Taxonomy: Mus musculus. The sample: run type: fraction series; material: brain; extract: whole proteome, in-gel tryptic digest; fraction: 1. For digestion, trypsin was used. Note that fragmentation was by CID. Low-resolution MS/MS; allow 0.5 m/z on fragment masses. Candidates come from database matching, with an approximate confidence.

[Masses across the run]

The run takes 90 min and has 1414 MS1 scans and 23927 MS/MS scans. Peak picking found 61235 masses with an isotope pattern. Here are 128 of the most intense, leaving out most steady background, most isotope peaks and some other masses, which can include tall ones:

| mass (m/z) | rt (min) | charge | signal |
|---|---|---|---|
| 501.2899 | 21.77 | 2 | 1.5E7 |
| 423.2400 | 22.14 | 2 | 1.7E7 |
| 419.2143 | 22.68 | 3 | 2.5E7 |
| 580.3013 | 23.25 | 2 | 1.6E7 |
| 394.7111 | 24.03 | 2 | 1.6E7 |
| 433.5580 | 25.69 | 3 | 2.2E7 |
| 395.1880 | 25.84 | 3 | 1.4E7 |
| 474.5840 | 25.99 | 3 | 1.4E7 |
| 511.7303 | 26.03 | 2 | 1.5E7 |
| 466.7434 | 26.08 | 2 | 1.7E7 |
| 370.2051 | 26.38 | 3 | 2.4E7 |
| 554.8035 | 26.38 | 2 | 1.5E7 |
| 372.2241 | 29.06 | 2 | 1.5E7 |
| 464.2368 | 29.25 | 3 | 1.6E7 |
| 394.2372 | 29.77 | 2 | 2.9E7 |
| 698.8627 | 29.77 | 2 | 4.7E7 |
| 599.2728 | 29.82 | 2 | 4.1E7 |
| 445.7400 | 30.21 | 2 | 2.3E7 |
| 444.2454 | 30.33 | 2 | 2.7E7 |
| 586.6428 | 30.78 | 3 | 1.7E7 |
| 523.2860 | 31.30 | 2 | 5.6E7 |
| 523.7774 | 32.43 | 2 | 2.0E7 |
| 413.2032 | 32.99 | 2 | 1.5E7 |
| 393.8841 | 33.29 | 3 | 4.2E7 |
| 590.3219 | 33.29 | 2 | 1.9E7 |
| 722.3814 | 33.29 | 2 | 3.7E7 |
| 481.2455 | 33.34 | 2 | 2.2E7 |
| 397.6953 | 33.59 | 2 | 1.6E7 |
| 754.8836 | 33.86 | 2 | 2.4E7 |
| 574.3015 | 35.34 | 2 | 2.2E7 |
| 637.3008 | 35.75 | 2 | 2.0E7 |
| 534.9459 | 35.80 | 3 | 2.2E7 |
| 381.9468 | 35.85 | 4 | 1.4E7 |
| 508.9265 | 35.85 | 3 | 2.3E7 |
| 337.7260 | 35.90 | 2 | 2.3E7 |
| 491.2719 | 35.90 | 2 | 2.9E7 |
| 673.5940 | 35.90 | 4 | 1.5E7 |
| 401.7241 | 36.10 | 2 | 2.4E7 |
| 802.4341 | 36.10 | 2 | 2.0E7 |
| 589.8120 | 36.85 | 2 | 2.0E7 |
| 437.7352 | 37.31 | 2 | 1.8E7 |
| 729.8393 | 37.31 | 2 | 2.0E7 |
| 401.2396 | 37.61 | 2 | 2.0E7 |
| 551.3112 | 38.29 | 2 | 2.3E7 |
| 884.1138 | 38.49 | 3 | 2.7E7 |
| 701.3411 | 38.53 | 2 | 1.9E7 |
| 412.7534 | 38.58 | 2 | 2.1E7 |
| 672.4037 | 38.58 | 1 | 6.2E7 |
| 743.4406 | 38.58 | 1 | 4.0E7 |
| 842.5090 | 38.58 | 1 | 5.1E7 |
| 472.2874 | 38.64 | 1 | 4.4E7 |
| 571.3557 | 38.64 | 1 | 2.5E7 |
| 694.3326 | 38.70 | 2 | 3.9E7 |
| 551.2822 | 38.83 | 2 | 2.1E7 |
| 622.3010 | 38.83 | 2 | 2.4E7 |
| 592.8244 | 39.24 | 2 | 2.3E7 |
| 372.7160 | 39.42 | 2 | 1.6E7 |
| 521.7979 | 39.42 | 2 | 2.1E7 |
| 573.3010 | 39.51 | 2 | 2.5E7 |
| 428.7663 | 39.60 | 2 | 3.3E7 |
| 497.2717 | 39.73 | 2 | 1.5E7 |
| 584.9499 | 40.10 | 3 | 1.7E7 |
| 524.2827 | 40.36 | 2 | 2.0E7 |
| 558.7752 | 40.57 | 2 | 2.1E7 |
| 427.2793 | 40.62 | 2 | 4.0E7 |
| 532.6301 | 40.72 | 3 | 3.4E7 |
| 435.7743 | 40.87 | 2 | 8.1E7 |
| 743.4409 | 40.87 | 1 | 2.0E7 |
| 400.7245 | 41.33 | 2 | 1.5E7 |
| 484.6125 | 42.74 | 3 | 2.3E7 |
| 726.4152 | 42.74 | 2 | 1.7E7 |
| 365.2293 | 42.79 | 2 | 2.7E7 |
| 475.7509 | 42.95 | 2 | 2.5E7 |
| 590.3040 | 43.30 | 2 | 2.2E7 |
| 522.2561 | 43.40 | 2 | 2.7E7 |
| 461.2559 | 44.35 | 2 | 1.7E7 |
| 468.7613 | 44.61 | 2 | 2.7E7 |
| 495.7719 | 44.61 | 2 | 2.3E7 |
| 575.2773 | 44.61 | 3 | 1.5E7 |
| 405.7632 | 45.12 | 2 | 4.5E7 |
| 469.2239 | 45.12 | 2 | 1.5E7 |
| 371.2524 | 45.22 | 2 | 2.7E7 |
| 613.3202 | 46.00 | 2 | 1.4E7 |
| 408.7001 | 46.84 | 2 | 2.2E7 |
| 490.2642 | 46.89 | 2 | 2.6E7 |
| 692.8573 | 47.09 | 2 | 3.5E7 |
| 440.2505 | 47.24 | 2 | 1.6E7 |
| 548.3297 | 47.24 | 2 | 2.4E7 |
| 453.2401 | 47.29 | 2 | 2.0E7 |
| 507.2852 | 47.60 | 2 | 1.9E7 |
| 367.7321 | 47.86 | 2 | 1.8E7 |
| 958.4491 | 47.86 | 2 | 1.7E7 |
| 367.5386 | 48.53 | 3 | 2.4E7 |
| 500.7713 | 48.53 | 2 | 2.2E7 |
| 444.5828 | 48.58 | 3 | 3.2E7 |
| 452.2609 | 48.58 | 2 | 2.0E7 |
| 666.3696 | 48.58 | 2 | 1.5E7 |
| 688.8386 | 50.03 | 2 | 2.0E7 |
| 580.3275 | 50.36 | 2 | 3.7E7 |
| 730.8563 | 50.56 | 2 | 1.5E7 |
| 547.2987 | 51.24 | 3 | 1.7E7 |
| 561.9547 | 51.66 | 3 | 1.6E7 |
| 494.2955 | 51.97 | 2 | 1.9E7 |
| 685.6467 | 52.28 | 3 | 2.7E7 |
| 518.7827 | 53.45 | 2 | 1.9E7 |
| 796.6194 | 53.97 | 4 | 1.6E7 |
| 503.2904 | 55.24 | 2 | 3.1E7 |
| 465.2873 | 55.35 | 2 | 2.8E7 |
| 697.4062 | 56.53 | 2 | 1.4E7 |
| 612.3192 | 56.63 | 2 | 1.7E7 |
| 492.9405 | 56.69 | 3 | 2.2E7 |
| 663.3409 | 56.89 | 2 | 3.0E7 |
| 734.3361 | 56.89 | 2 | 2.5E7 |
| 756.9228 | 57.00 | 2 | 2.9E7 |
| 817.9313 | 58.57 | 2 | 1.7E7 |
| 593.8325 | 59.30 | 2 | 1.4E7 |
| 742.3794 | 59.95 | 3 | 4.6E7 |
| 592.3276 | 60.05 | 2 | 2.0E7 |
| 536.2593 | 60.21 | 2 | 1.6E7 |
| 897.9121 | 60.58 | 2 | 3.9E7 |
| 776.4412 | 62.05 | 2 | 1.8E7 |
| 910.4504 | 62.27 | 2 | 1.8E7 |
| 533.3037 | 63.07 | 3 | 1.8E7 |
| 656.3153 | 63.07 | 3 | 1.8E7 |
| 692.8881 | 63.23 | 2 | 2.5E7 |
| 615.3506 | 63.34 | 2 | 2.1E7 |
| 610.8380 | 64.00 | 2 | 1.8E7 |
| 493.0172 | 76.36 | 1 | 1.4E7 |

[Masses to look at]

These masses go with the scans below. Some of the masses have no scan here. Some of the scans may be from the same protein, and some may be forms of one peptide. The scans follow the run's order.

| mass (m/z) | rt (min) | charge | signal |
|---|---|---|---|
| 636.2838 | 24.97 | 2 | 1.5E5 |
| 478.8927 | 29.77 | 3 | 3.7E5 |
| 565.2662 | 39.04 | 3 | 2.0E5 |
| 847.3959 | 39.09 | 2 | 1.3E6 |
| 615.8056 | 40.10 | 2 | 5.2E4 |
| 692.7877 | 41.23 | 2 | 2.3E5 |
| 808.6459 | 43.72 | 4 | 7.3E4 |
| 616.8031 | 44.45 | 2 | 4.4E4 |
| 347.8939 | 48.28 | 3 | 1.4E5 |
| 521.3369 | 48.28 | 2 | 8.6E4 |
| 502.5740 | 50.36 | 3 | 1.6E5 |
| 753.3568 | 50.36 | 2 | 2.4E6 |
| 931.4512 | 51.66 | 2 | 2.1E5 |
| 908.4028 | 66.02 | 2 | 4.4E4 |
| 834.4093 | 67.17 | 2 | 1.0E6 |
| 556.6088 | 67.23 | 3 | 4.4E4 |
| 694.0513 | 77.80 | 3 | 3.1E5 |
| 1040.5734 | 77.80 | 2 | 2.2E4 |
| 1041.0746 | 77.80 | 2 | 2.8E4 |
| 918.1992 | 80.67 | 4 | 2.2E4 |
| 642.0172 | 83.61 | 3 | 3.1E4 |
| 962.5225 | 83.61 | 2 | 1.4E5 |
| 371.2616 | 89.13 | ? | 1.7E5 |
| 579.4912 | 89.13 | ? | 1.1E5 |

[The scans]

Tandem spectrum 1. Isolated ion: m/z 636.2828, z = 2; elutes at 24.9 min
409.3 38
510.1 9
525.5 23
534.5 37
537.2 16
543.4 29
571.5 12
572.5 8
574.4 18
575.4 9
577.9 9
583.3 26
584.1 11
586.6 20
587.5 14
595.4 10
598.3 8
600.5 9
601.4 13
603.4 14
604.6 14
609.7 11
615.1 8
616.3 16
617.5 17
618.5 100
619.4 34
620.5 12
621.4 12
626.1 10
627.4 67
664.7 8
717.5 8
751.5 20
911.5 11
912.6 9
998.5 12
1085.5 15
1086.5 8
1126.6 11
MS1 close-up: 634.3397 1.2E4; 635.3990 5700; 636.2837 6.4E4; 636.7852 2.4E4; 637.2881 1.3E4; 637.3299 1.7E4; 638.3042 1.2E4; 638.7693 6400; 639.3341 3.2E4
Marked peaks: y4 537.2, y6 751.5, y7 911.5, y8 998.5, y9 1085.5, y9++ 543.4, y9-H2O++ 534.5, b6-H2O 616.3, b7-H2O 717.5, prec-H2O++ 627.4, y9 iso1 1086.5
Potential peptides:
#1 VSSSC(cam)LTM(ox)ENK - confident
Source protein: Microtubule-actin cross-linking factor 1, isoforms 1/2/3/4 (Macf1, Q9QXZ0)

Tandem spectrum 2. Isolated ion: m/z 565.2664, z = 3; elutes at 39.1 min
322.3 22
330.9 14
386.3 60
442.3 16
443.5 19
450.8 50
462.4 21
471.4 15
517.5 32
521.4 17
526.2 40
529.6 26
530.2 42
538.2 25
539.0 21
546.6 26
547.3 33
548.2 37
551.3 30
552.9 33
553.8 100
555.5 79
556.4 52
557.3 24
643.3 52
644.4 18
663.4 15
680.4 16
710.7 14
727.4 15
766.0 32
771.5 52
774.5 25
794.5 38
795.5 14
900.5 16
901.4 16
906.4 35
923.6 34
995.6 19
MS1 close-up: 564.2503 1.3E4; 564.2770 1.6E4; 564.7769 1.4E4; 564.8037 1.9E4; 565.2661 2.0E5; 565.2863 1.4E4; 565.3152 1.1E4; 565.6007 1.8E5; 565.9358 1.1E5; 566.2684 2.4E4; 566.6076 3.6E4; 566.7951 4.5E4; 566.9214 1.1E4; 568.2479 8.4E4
Marked peaks: y4 551.3, y5 680.4, y6 794.5, y7 923.6, y7++ 462.4, y8++ 526.2, b4 530.2, b5 643.3, b6 771.5, b6++ 386.3, b7 900.5, b7++ 450.8, b11++ 710.7, b12++ 774.5, y5-NH3 663.4, b5 iso1 644.4, y6 iso1 795.5
Potential peptides:
#1 LQC(cam)QLQENEEFQK - confident
Source protein: Microtubule-actin cross-linking factor 1, isoforms 1/2/3/4 (Macf1, Q9QXZ0)

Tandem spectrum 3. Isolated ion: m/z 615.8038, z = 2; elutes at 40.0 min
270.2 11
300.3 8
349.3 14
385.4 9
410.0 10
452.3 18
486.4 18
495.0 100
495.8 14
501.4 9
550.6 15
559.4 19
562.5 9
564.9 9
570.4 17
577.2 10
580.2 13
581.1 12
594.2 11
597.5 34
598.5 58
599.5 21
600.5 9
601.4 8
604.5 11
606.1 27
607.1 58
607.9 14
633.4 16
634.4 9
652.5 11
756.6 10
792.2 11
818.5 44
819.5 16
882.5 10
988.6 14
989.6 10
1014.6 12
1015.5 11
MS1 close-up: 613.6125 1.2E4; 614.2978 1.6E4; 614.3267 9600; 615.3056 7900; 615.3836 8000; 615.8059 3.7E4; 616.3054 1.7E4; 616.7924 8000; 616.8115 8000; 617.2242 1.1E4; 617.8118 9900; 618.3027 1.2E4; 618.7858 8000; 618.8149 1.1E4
Marked peaks: y2 349.3, y3 486.4, y4 633.4, y6 818.5, y6++ 410.0, y8 988.6, y8++ 495.0, y9++ 559.4, b3 300.3, b6 598.5, b8 882.5, b5-H2O 452.3, a4 385.4, a6 570.4, prec-H2O++ 607.1, b6 iso1 599.5, y4 iso1 634.4, y6 iso1 819.5, y8 iso1 989.6
Potential peptides:
#1 LEGIGQFHC(pam)R - leaning
Source protein: Microtubule-actin cross-linking factor 1, isoforms 1/2/3/4 (Macf1, Q9QXZ0), if the peptide is right

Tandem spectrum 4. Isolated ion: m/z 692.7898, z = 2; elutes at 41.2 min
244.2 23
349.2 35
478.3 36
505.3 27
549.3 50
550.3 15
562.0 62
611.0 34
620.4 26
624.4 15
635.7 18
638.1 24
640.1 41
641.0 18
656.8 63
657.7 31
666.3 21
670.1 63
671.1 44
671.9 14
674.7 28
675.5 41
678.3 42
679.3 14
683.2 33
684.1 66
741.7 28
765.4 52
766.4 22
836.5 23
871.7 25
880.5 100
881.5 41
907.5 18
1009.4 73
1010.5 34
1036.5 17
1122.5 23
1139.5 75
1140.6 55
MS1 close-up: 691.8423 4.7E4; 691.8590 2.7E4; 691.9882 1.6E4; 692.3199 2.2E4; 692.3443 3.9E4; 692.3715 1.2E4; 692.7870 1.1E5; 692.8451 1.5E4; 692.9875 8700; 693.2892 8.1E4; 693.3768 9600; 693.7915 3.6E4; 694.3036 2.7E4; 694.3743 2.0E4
Marked peaks: y2 349.2, y3 478.3, y4 549.3, y5 678.3, y6 765.4, y7 880.5, y8 1009.4, y9 1122.5, y9++ 562.0, b4 505.3, b5 620.4, b7 836.5, b8 907.5, b9 1036.5, prec-H2O++ 684.1, y4 iso1 550.3, y5 iso1 679.3, y6 iso1 766.4, y7 iso1 881.5, y8 iso1 1010.5
Potential peptides:
#1 FDIEDSEAEC(pam)R - leaning
Source protein: Microtubule-actin cross-linking factor 1, isoforms 1/2/3/4 (Macf1, Q9QXZ0), if the peptide is right

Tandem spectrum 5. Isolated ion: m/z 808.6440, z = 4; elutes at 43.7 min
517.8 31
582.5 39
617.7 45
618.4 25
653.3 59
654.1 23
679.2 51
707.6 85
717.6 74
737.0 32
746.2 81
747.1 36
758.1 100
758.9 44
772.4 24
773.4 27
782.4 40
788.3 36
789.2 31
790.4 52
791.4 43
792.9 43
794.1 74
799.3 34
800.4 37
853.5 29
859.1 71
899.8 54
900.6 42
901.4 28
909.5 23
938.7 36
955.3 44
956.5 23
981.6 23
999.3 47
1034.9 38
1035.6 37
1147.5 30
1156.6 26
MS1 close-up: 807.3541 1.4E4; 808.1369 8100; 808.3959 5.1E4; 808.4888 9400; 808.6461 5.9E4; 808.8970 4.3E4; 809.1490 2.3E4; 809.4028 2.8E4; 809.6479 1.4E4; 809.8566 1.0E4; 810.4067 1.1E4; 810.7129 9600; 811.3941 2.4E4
Marked peaks: y8 853.5, y15++ 758.1, y18++ 899.8, y20++ 999.3, y21++ 1034.9, b5 679.2, b8++ 517.8, b9++ 582.5, b11++ 653.3, b12++ 717.6, b15++ 859.1, b16++ 909.5
Potential peptides:
#1 RQQHEQLNEAAQGILTGPGDM(ox)SPSASQVHK with an M+1 precursor - tentative
#2 RQQHEQLNEAAQ(deam)GILTGPGDM(ox)SPSASQVHK - doubtful
#3 RQQHEQLN(deam)EAAQGILTGPGDM(ox)SPSASQVHK - doubtful
#4 RQQHEQLNEAAQGILTGPGDM(ox)SPSASQ(deam)VHK - doubtful
Source protein: Microtubule-actin cross-linking factor 1, isoforms 1/2/3/4 (Macf1, Q9QXZ0), if the peptide is right

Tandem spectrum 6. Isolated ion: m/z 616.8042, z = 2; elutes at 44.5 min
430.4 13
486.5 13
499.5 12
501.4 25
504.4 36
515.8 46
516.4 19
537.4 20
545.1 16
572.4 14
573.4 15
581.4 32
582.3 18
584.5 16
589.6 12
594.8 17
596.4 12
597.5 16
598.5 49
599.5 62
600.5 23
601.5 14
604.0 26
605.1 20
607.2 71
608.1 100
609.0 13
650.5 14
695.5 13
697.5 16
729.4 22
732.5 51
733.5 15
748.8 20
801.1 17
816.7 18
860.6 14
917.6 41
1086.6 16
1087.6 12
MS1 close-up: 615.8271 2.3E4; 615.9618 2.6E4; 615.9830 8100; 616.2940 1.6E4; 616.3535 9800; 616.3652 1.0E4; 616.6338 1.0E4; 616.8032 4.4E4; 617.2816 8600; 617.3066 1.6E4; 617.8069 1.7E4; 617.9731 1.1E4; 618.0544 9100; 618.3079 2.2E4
Marked peaks: y4 504.4, y6 732.5, y7 860.6, y8 917.6, y9++ 515.8, y10++ 573.4, b5 501.4, b7 729.4, b10 1086.6, b6-H2O 596.4, prec-H2O++ 608.1, y6 iso1 733.5, b10 iso1 1087.6
Potential peptides:
#1 SDLGQLDN(deam)EIK - fairly confident
Source protein: Microtubule-actin cross-linking factor 1, isoforms 1/2/3/4 (Macf1, Q9QXZ0)

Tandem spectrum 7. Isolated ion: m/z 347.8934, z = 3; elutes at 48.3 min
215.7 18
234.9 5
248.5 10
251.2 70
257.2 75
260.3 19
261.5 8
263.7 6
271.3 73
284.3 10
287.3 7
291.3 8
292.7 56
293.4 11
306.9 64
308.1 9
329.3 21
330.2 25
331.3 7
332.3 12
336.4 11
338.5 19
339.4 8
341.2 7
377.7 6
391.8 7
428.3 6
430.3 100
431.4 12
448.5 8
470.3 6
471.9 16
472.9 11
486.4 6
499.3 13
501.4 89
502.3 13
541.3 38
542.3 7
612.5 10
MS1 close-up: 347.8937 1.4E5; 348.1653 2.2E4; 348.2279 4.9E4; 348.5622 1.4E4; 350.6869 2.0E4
Marked peaks: y2 260.3, y4 430.3, y4++ 215.7, y5 501.4, y5++ 251.2, y9++ 471.9, b4 428.3, b5 541.3, b5++ 271.3, b6 612.5, b6++ 306.9, b8++ 391.8, b9++ 448.5, a3 329.3, y4 iso1 431.4, y5 iso1 502.3, b5 iso1 542.3
Potential peptides:
#1 VKEALAGLLK - confident
Source protein: Microtubule-actin cross-linking factor 1, isoforms 1/2/3/4 (Macf1, Q9QXZ0)

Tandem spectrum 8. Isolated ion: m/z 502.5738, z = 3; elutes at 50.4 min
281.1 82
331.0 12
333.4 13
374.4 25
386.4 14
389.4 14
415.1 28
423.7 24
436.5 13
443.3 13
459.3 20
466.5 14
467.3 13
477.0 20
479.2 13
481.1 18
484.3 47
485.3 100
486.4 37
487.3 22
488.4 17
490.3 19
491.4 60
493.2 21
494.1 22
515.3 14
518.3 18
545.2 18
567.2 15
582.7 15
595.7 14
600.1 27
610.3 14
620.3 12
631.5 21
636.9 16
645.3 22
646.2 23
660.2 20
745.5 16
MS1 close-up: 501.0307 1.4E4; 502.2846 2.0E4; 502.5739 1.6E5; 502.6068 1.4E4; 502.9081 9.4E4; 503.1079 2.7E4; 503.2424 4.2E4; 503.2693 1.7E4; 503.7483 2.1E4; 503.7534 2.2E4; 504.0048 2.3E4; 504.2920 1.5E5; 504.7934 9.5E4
Marked peaks: y3 389.4, y4 518.3, y5 631.5, y7++ 423.7, y11++ 645.3, b6 660.2, b6++ 331.0, b7++ 374.4
Potential peptides:
#1 DTDSLQSQIEDVR - confident
Source protein: Microtubule-actin cross-linking factor 1, isoforms 1/2/3/4 (Macf1, Q9QXZ0)

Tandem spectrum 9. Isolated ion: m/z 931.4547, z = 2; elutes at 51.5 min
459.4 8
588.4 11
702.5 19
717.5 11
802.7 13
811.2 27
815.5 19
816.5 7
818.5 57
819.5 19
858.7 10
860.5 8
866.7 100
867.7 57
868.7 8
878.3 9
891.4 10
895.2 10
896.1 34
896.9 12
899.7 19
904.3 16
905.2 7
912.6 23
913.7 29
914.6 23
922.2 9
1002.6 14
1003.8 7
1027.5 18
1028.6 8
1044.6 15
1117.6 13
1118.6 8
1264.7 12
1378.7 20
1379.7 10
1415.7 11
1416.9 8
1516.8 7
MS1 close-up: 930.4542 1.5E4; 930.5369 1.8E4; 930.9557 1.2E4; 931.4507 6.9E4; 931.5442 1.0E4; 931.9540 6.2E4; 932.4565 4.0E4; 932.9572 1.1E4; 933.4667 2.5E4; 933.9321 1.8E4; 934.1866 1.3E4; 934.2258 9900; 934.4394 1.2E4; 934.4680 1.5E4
Marked peaks: y4 459.4, y5 588.4, y6 717.5, y7 818.5, y9 1002.6, y10 1117.6, y11 1264.7, y12 1378.7, y14++ 811.2, y16++ 896.1, b8 860.5, b10 1044.6, b14 1516.8, b10-NH3 1027.5, y7 iso1 819.5, y9 iso1 1003.8, b10-NH3 iso1 1028.6, y10 iso1 1118.6, y12 iso1 1379.7
Potential peptides:
#1 AGLNQNM(ox)DAITEELQAK - confident
Source protein: Microtubule-actin cross-linking factor 1, isoforms 1/2/3/4 (Macf1, Q9QXZ0)

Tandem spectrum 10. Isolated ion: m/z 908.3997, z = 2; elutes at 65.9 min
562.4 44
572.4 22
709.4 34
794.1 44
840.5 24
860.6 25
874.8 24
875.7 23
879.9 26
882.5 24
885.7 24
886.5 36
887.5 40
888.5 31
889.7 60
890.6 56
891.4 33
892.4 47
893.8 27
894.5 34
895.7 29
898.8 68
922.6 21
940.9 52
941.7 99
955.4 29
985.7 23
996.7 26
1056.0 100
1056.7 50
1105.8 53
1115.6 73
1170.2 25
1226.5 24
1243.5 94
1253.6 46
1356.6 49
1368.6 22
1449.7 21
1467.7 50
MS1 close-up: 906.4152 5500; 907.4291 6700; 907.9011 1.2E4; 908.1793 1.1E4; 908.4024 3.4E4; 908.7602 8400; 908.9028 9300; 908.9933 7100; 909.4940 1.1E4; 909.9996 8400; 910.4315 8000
Marked peaks: y5 562.4, y6 709.4, y7 840.5, y8 955.4, y9 1115.6, y10 1243.5, y11 1356.6, y13++ 794.1, b5 572.4, b10 1253.6, b11 1368.6, b12 1467.7, y10-NH3 1226.5, b12-H2O 1449.7, prec-H2O++ 898.8
Potential peptides:
#1 DLTEIQC(cam)DMFDVNSK with an M+1 precursor - confident
Source protein: Microtubule-actin cross-linking factor 1, isoforms 1/2/3/4 (Macf1, Q9QXZ0)

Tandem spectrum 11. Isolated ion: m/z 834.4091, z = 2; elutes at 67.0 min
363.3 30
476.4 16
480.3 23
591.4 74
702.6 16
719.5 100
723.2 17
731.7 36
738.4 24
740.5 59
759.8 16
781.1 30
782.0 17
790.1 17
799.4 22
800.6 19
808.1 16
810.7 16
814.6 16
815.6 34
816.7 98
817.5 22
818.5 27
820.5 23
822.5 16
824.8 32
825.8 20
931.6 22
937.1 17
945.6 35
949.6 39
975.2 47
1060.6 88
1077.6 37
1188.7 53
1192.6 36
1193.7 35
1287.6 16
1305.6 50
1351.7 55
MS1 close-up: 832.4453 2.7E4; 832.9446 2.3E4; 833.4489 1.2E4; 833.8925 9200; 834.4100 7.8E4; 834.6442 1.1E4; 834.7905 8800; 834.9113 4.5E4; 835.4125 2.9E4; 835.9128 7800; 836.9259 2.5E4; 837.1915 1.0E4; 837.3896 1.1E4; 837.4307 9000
Marked peaks: y3 363.3, y4 476.4, y5 591.4, y6 719.5, y8 945.6, y9 1060.6, y10 1188.7, y11 1351.7, y12++ 740.5, b4 480.3, b6 723.2, b8 949.6, b9 1077.6, b10 1192.6, b11 1305.6, b7-H2O 818.5, b11-H2O 1287.6, b10 iso1 1193.7
Potential peptides:
#1 STQYQDLLQDLSEK - confident
Source protein: Microtubule-actin cross-linking factor 1, isoforms 1/2/3/4 (Macf1, Q9QXZ0)

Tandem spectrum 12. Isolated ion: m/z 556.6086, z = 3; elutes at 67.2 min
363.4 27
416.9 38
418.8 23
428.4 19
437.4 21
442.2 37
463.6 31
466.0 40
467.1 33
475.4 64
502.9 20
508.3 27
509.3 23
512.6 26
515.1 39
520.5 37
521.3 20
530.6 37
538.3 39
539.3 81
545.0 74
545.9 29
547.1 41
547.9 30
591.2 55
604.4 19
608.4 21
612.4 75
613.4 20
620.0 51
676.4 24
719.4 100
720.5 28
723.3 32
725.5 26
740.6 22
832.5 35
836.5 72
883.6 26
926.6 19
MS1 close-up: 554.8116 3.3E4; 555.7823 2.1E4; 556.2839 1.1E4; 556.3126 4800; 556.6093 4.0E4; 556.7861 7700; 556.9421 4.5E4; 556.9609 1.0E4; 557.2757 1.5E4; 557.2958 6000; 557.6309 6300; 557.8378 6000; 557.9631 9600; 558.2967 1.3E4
Same neutral mass as scan 11, in a different charge state and at about the same time. Recurring here: scan 11's b6, y3, y6 and y12++.
Marked peaks: y3 363.4, y6 719.4, y7 832.5, y7++ 416.9, y11++ 676.4, y12++ 740.6, b5 608.4, b6 723.3, b7 836.5, b7++ 418.8, b8++ 475.4, b9++ 539.3, b9-H2O++ or y9++ 530.6, y6 iso1 720.5
Potential peptides:
#1 STQYQDLLQDLSEK - confident
Source protein: Microtubule-actin cross-linking factor 1, isoforms 1/2/3/4 (Macf1, Q9QXZ0)

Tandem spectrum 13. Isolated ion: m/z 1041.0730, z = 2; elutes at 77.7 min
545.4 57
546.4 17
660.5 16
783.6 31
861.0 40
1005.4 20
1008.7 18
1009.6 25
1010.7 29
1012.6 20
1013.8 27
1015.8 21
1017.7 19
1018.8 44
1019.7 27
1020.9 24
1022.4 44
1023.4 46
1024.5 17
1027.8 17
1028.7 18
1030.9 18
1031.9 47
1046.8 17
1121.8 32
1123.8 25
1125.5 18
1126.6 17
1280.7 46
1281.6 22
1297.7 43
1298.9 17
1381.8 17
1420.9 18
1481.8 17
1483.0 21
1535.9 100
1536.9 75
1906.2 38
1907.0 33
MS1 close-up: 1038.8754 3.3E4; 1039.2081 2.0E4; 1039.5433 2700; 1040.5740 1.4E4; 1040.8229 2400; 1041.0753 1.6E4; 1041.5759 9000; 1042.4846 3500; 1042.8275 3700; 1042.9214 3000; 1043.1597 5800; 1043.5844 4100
Marked peaks: y5 545.4, y6 660.5, y12 1297.7, y14 1481.8, b7 783.6, b10 1121.8, b13 1420.9, b14 1535.9, b18 1906.2, y12-NH3 1280.7, prec-H2O++ 1031.9, y5 iso1 546.4, y12-NH3 iso1 1281.6, y12 iso1 1298.9, b14 iso1 1536.9, b18 iso1 1907.0
Potential peptides:
#1 RLETVALPLQGLEDLAADR with an M+1 precursor - fairly confident
Source protein: Microtubule-actin cross-linking factor 1, isoforms 1/2/3/4 (Macf1, Q9QXZ0)

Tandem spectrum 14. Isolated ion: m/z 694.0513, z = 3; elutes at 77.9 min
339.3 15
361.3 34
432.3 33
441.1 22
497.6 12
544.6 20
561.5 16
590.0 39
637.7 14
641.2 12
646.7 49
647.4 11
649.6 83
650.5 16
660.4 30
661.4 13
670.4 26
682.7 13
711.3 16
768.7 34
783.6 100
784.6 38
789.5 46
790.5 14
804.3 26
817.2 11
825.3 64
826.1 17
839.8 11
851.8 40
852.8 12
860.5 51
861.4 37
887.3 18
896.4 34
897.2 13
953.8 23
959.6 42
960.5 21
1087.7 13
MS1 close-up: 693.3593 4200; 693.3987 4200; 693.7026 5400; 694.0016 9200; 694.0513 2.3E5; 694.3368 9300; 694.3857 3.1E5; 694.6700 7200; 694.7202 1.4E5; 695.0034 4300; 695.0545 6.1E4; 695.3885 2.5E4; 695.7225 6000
Marked peaks: y3 361.3, y4 432.3, y6 660.4, y7 789.5, y9 959.6, y10 1087.7, y10++ 544.6, y12++ 649.6, b6 670.4, b7 783.6, b8++ 441.1, b9++ 497.6, b10++ 561.5, b11++ 590.0, b12++ 646.7, b13++ 711.3, b14++ 768.7, b15++ 825.3, b16++ 860.5, b17++ 896.4, b12-H2O++ 637.7, b17-H2O++ 887.3, b18++ or y18-H2O++ 953.8, y6 iso1 661.4, b7 iso1 784.6, y7 iso1 790.5, y9 iso1 960.5
Potential peptides:
#1 RLETVALPLQGLEDLAADR - confident
Source protein: Microtubule-actin cross-linking factor 1, isoforms 1/2/3/4 (Macf1, Q9QXZ0)

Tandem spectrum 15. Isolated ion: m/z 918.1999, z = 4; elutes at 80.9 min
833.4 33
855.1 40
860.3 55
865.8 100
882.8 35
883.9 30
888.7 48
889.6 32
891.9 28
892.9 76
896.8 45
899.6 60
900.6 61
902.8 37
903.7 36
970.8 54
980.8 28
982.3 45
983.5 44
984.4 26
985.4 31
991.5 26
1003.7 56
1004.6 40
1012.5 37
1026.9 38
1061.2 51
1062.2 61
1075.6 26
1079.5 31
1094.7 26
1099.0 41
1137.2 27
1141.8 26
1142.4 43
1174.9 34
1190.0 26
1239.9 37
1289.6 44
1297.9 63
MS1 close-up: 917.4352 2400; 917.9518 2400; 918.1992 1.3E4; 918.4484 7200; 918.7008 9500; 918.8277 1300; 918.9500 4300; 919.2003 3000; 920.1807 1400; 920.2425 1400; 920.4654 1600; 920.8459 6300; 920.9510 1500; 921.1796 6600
Marked peaks: y18++ 1026.9, y19++ 1062.2, y24++ 1297.9, b10 1075.6, b25++ 1289.6
Potential peptides:
#1 NFTQGLVEDAPDGSDASPLVHQAEVAQQEFLEVK with an M+1 precursor - fairly confident
Source protein: Microtubule-actin cross-linking factor 1, isoforms 1/2/3/4 (Macf1, Q9QXZ0)

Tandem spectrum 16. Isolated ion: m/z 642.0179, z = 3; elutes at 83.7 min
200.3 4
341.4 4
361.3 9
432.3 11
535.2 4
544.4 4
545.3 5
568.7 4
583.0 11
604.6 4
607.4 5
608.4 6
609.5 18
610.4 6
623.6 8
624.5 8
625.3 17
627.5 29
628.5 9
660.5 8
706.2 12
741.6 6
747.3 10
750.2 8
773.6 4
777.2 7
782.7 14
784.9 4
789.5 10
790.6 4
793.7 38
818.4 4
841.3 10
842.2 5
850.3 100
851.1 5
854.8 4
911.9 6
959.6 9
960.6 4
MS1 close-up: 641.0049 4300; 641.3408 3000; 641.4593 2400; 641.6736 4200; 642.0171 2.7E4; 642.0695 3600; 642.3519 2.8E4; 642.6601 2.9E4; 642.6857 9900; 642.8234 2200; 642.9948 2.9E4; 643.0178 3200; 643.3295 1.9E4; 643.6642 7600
Compared with scan 14, this peptide measures about 156.10 Da lighter. Shared peaks include that scan's y3, y4, y6, y7, y9 and y10++. Moved by the same mass, divided by the ion's charge: scan 14's b7 to 627.5 (b6 here), b12++ to 568.7 (b11++ here), b15++ to 747.3 (b14++ here), b16++ to 782.7 (b15++ here).
Marked peaks: y3 361.3, y4 432.3, y5 545.3, y6 660.5, y7 789.5, y9 959.6, y10++ 544.4, y13++ 706.2, y14++ 741.6, y16++ 841.3, b6 627.5, b11++ 568.7, b14++ 747.3, b15++ 782.7, b6-H2O 609.5, b15-H2O++ 773.6, b6-H2O iso1 610.4, b6 iso1 628.5, y7 iso1 790.6, y9 iso1 960.6
Potential peptides:
#1 LETVALPLQGLEDLAADR - confident
Source protein: Microtubule-actin cross-linking factor 1, isoforms 1/2/3/4 (Macf1, Q9QXZ0)

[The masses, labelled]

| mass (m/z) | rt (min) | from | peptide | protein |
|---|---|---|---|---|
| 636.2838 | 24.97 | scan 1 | VSSSC(cam)LTM(ox)ENK | Macf1 |
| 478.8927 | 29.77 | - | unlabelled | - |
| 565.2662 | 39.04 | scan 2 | LQC(cam)QLQENEEFQK | Macf1 |
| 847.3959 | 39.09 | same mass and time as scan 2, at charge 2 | LQC(cam)QLQENEEFQK | Macf1 |
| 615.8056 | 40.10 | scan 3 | LEGIGQFHC(pam)R (uncertain) | Macf1, if the peptide is right |
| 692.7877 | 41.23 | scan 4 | FDIEDSEAEC(pam)R (uncertain) | Macf1, if the peptide is right |
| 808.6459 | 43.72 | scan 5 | RQQHEQLNEAAQGILTGPGDM(ox)SPSASQVHK with an M+1 precursor (only a guess) | Macf1, if the peptide is right |
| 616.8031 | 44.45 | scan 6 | SDLGQLDN(deam)EIK | Macf1 |
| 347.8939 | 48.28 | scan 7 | VKEALAGLLK | Macf1 |
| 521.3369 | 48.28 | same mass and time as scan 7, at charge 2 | VKEALAGLLK | Macf1 |
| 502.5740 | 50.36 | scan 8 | DTDSLQSQIEDVR | Macf1 |
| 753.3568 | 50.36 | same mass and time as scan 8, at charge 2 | DTDSLQSQIEDVR | Macf1 |
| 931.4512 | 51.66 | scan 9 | AGLNQNM(ox)DAITEELQAK | Macf1 |
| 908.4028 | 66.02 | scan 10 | DLTEIQC(cam)DMFDVNSK with an M+1 precursor | Macf1 |
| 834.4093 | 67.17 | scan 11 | STQYQDLLQDLSEK | Macf1 |
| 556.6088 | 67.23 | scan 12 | STQYQDLLQDLSEK | Macf1 |
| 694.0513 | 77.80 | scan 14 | RLETVALPLQGLEDLAADR | Macf1 |
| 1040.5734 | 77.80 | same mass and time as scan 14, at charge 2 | RLETVALPLQGLEDLAADR | Macf1 |
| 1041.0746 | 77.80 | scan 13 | RLETVALPLQGLEDLAADR with an M+1 precursor | Macf1 |
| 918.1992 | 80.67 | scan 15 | NFTQGLVEDAPDGSDASPLVHQAEVAQQEFLEVK with an M+1 precursor | Macf1 |
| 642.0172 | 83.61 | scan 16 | LETVALPLQGLEDLAADR | Macf1 |
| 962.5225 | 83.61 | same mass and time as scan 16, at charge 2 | LETVALPLQGLEDLAADR | Macf1 |
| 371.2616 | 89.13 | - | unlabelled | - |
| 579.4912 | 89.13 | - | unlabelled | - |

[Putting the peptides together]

- Scans 1, 2, 6, 7, 8, 9, 10, 11, 12, 13, 14, 15 and 16: 11 peptides of Microtubule-actin cross-linking factor 1, isoforms 1/2/3/4 (Macf1, Q9QXZ0). These scans cover residues 4393-4407, 4489-4498, 4649-4662, 4695-4705, 4730-4748, 4793-4805, 4949-4965, 5035-5068, 5071-5081 and 5115-5127 of its 7354 residues. Scans 3, 4 and 5 may belong here too.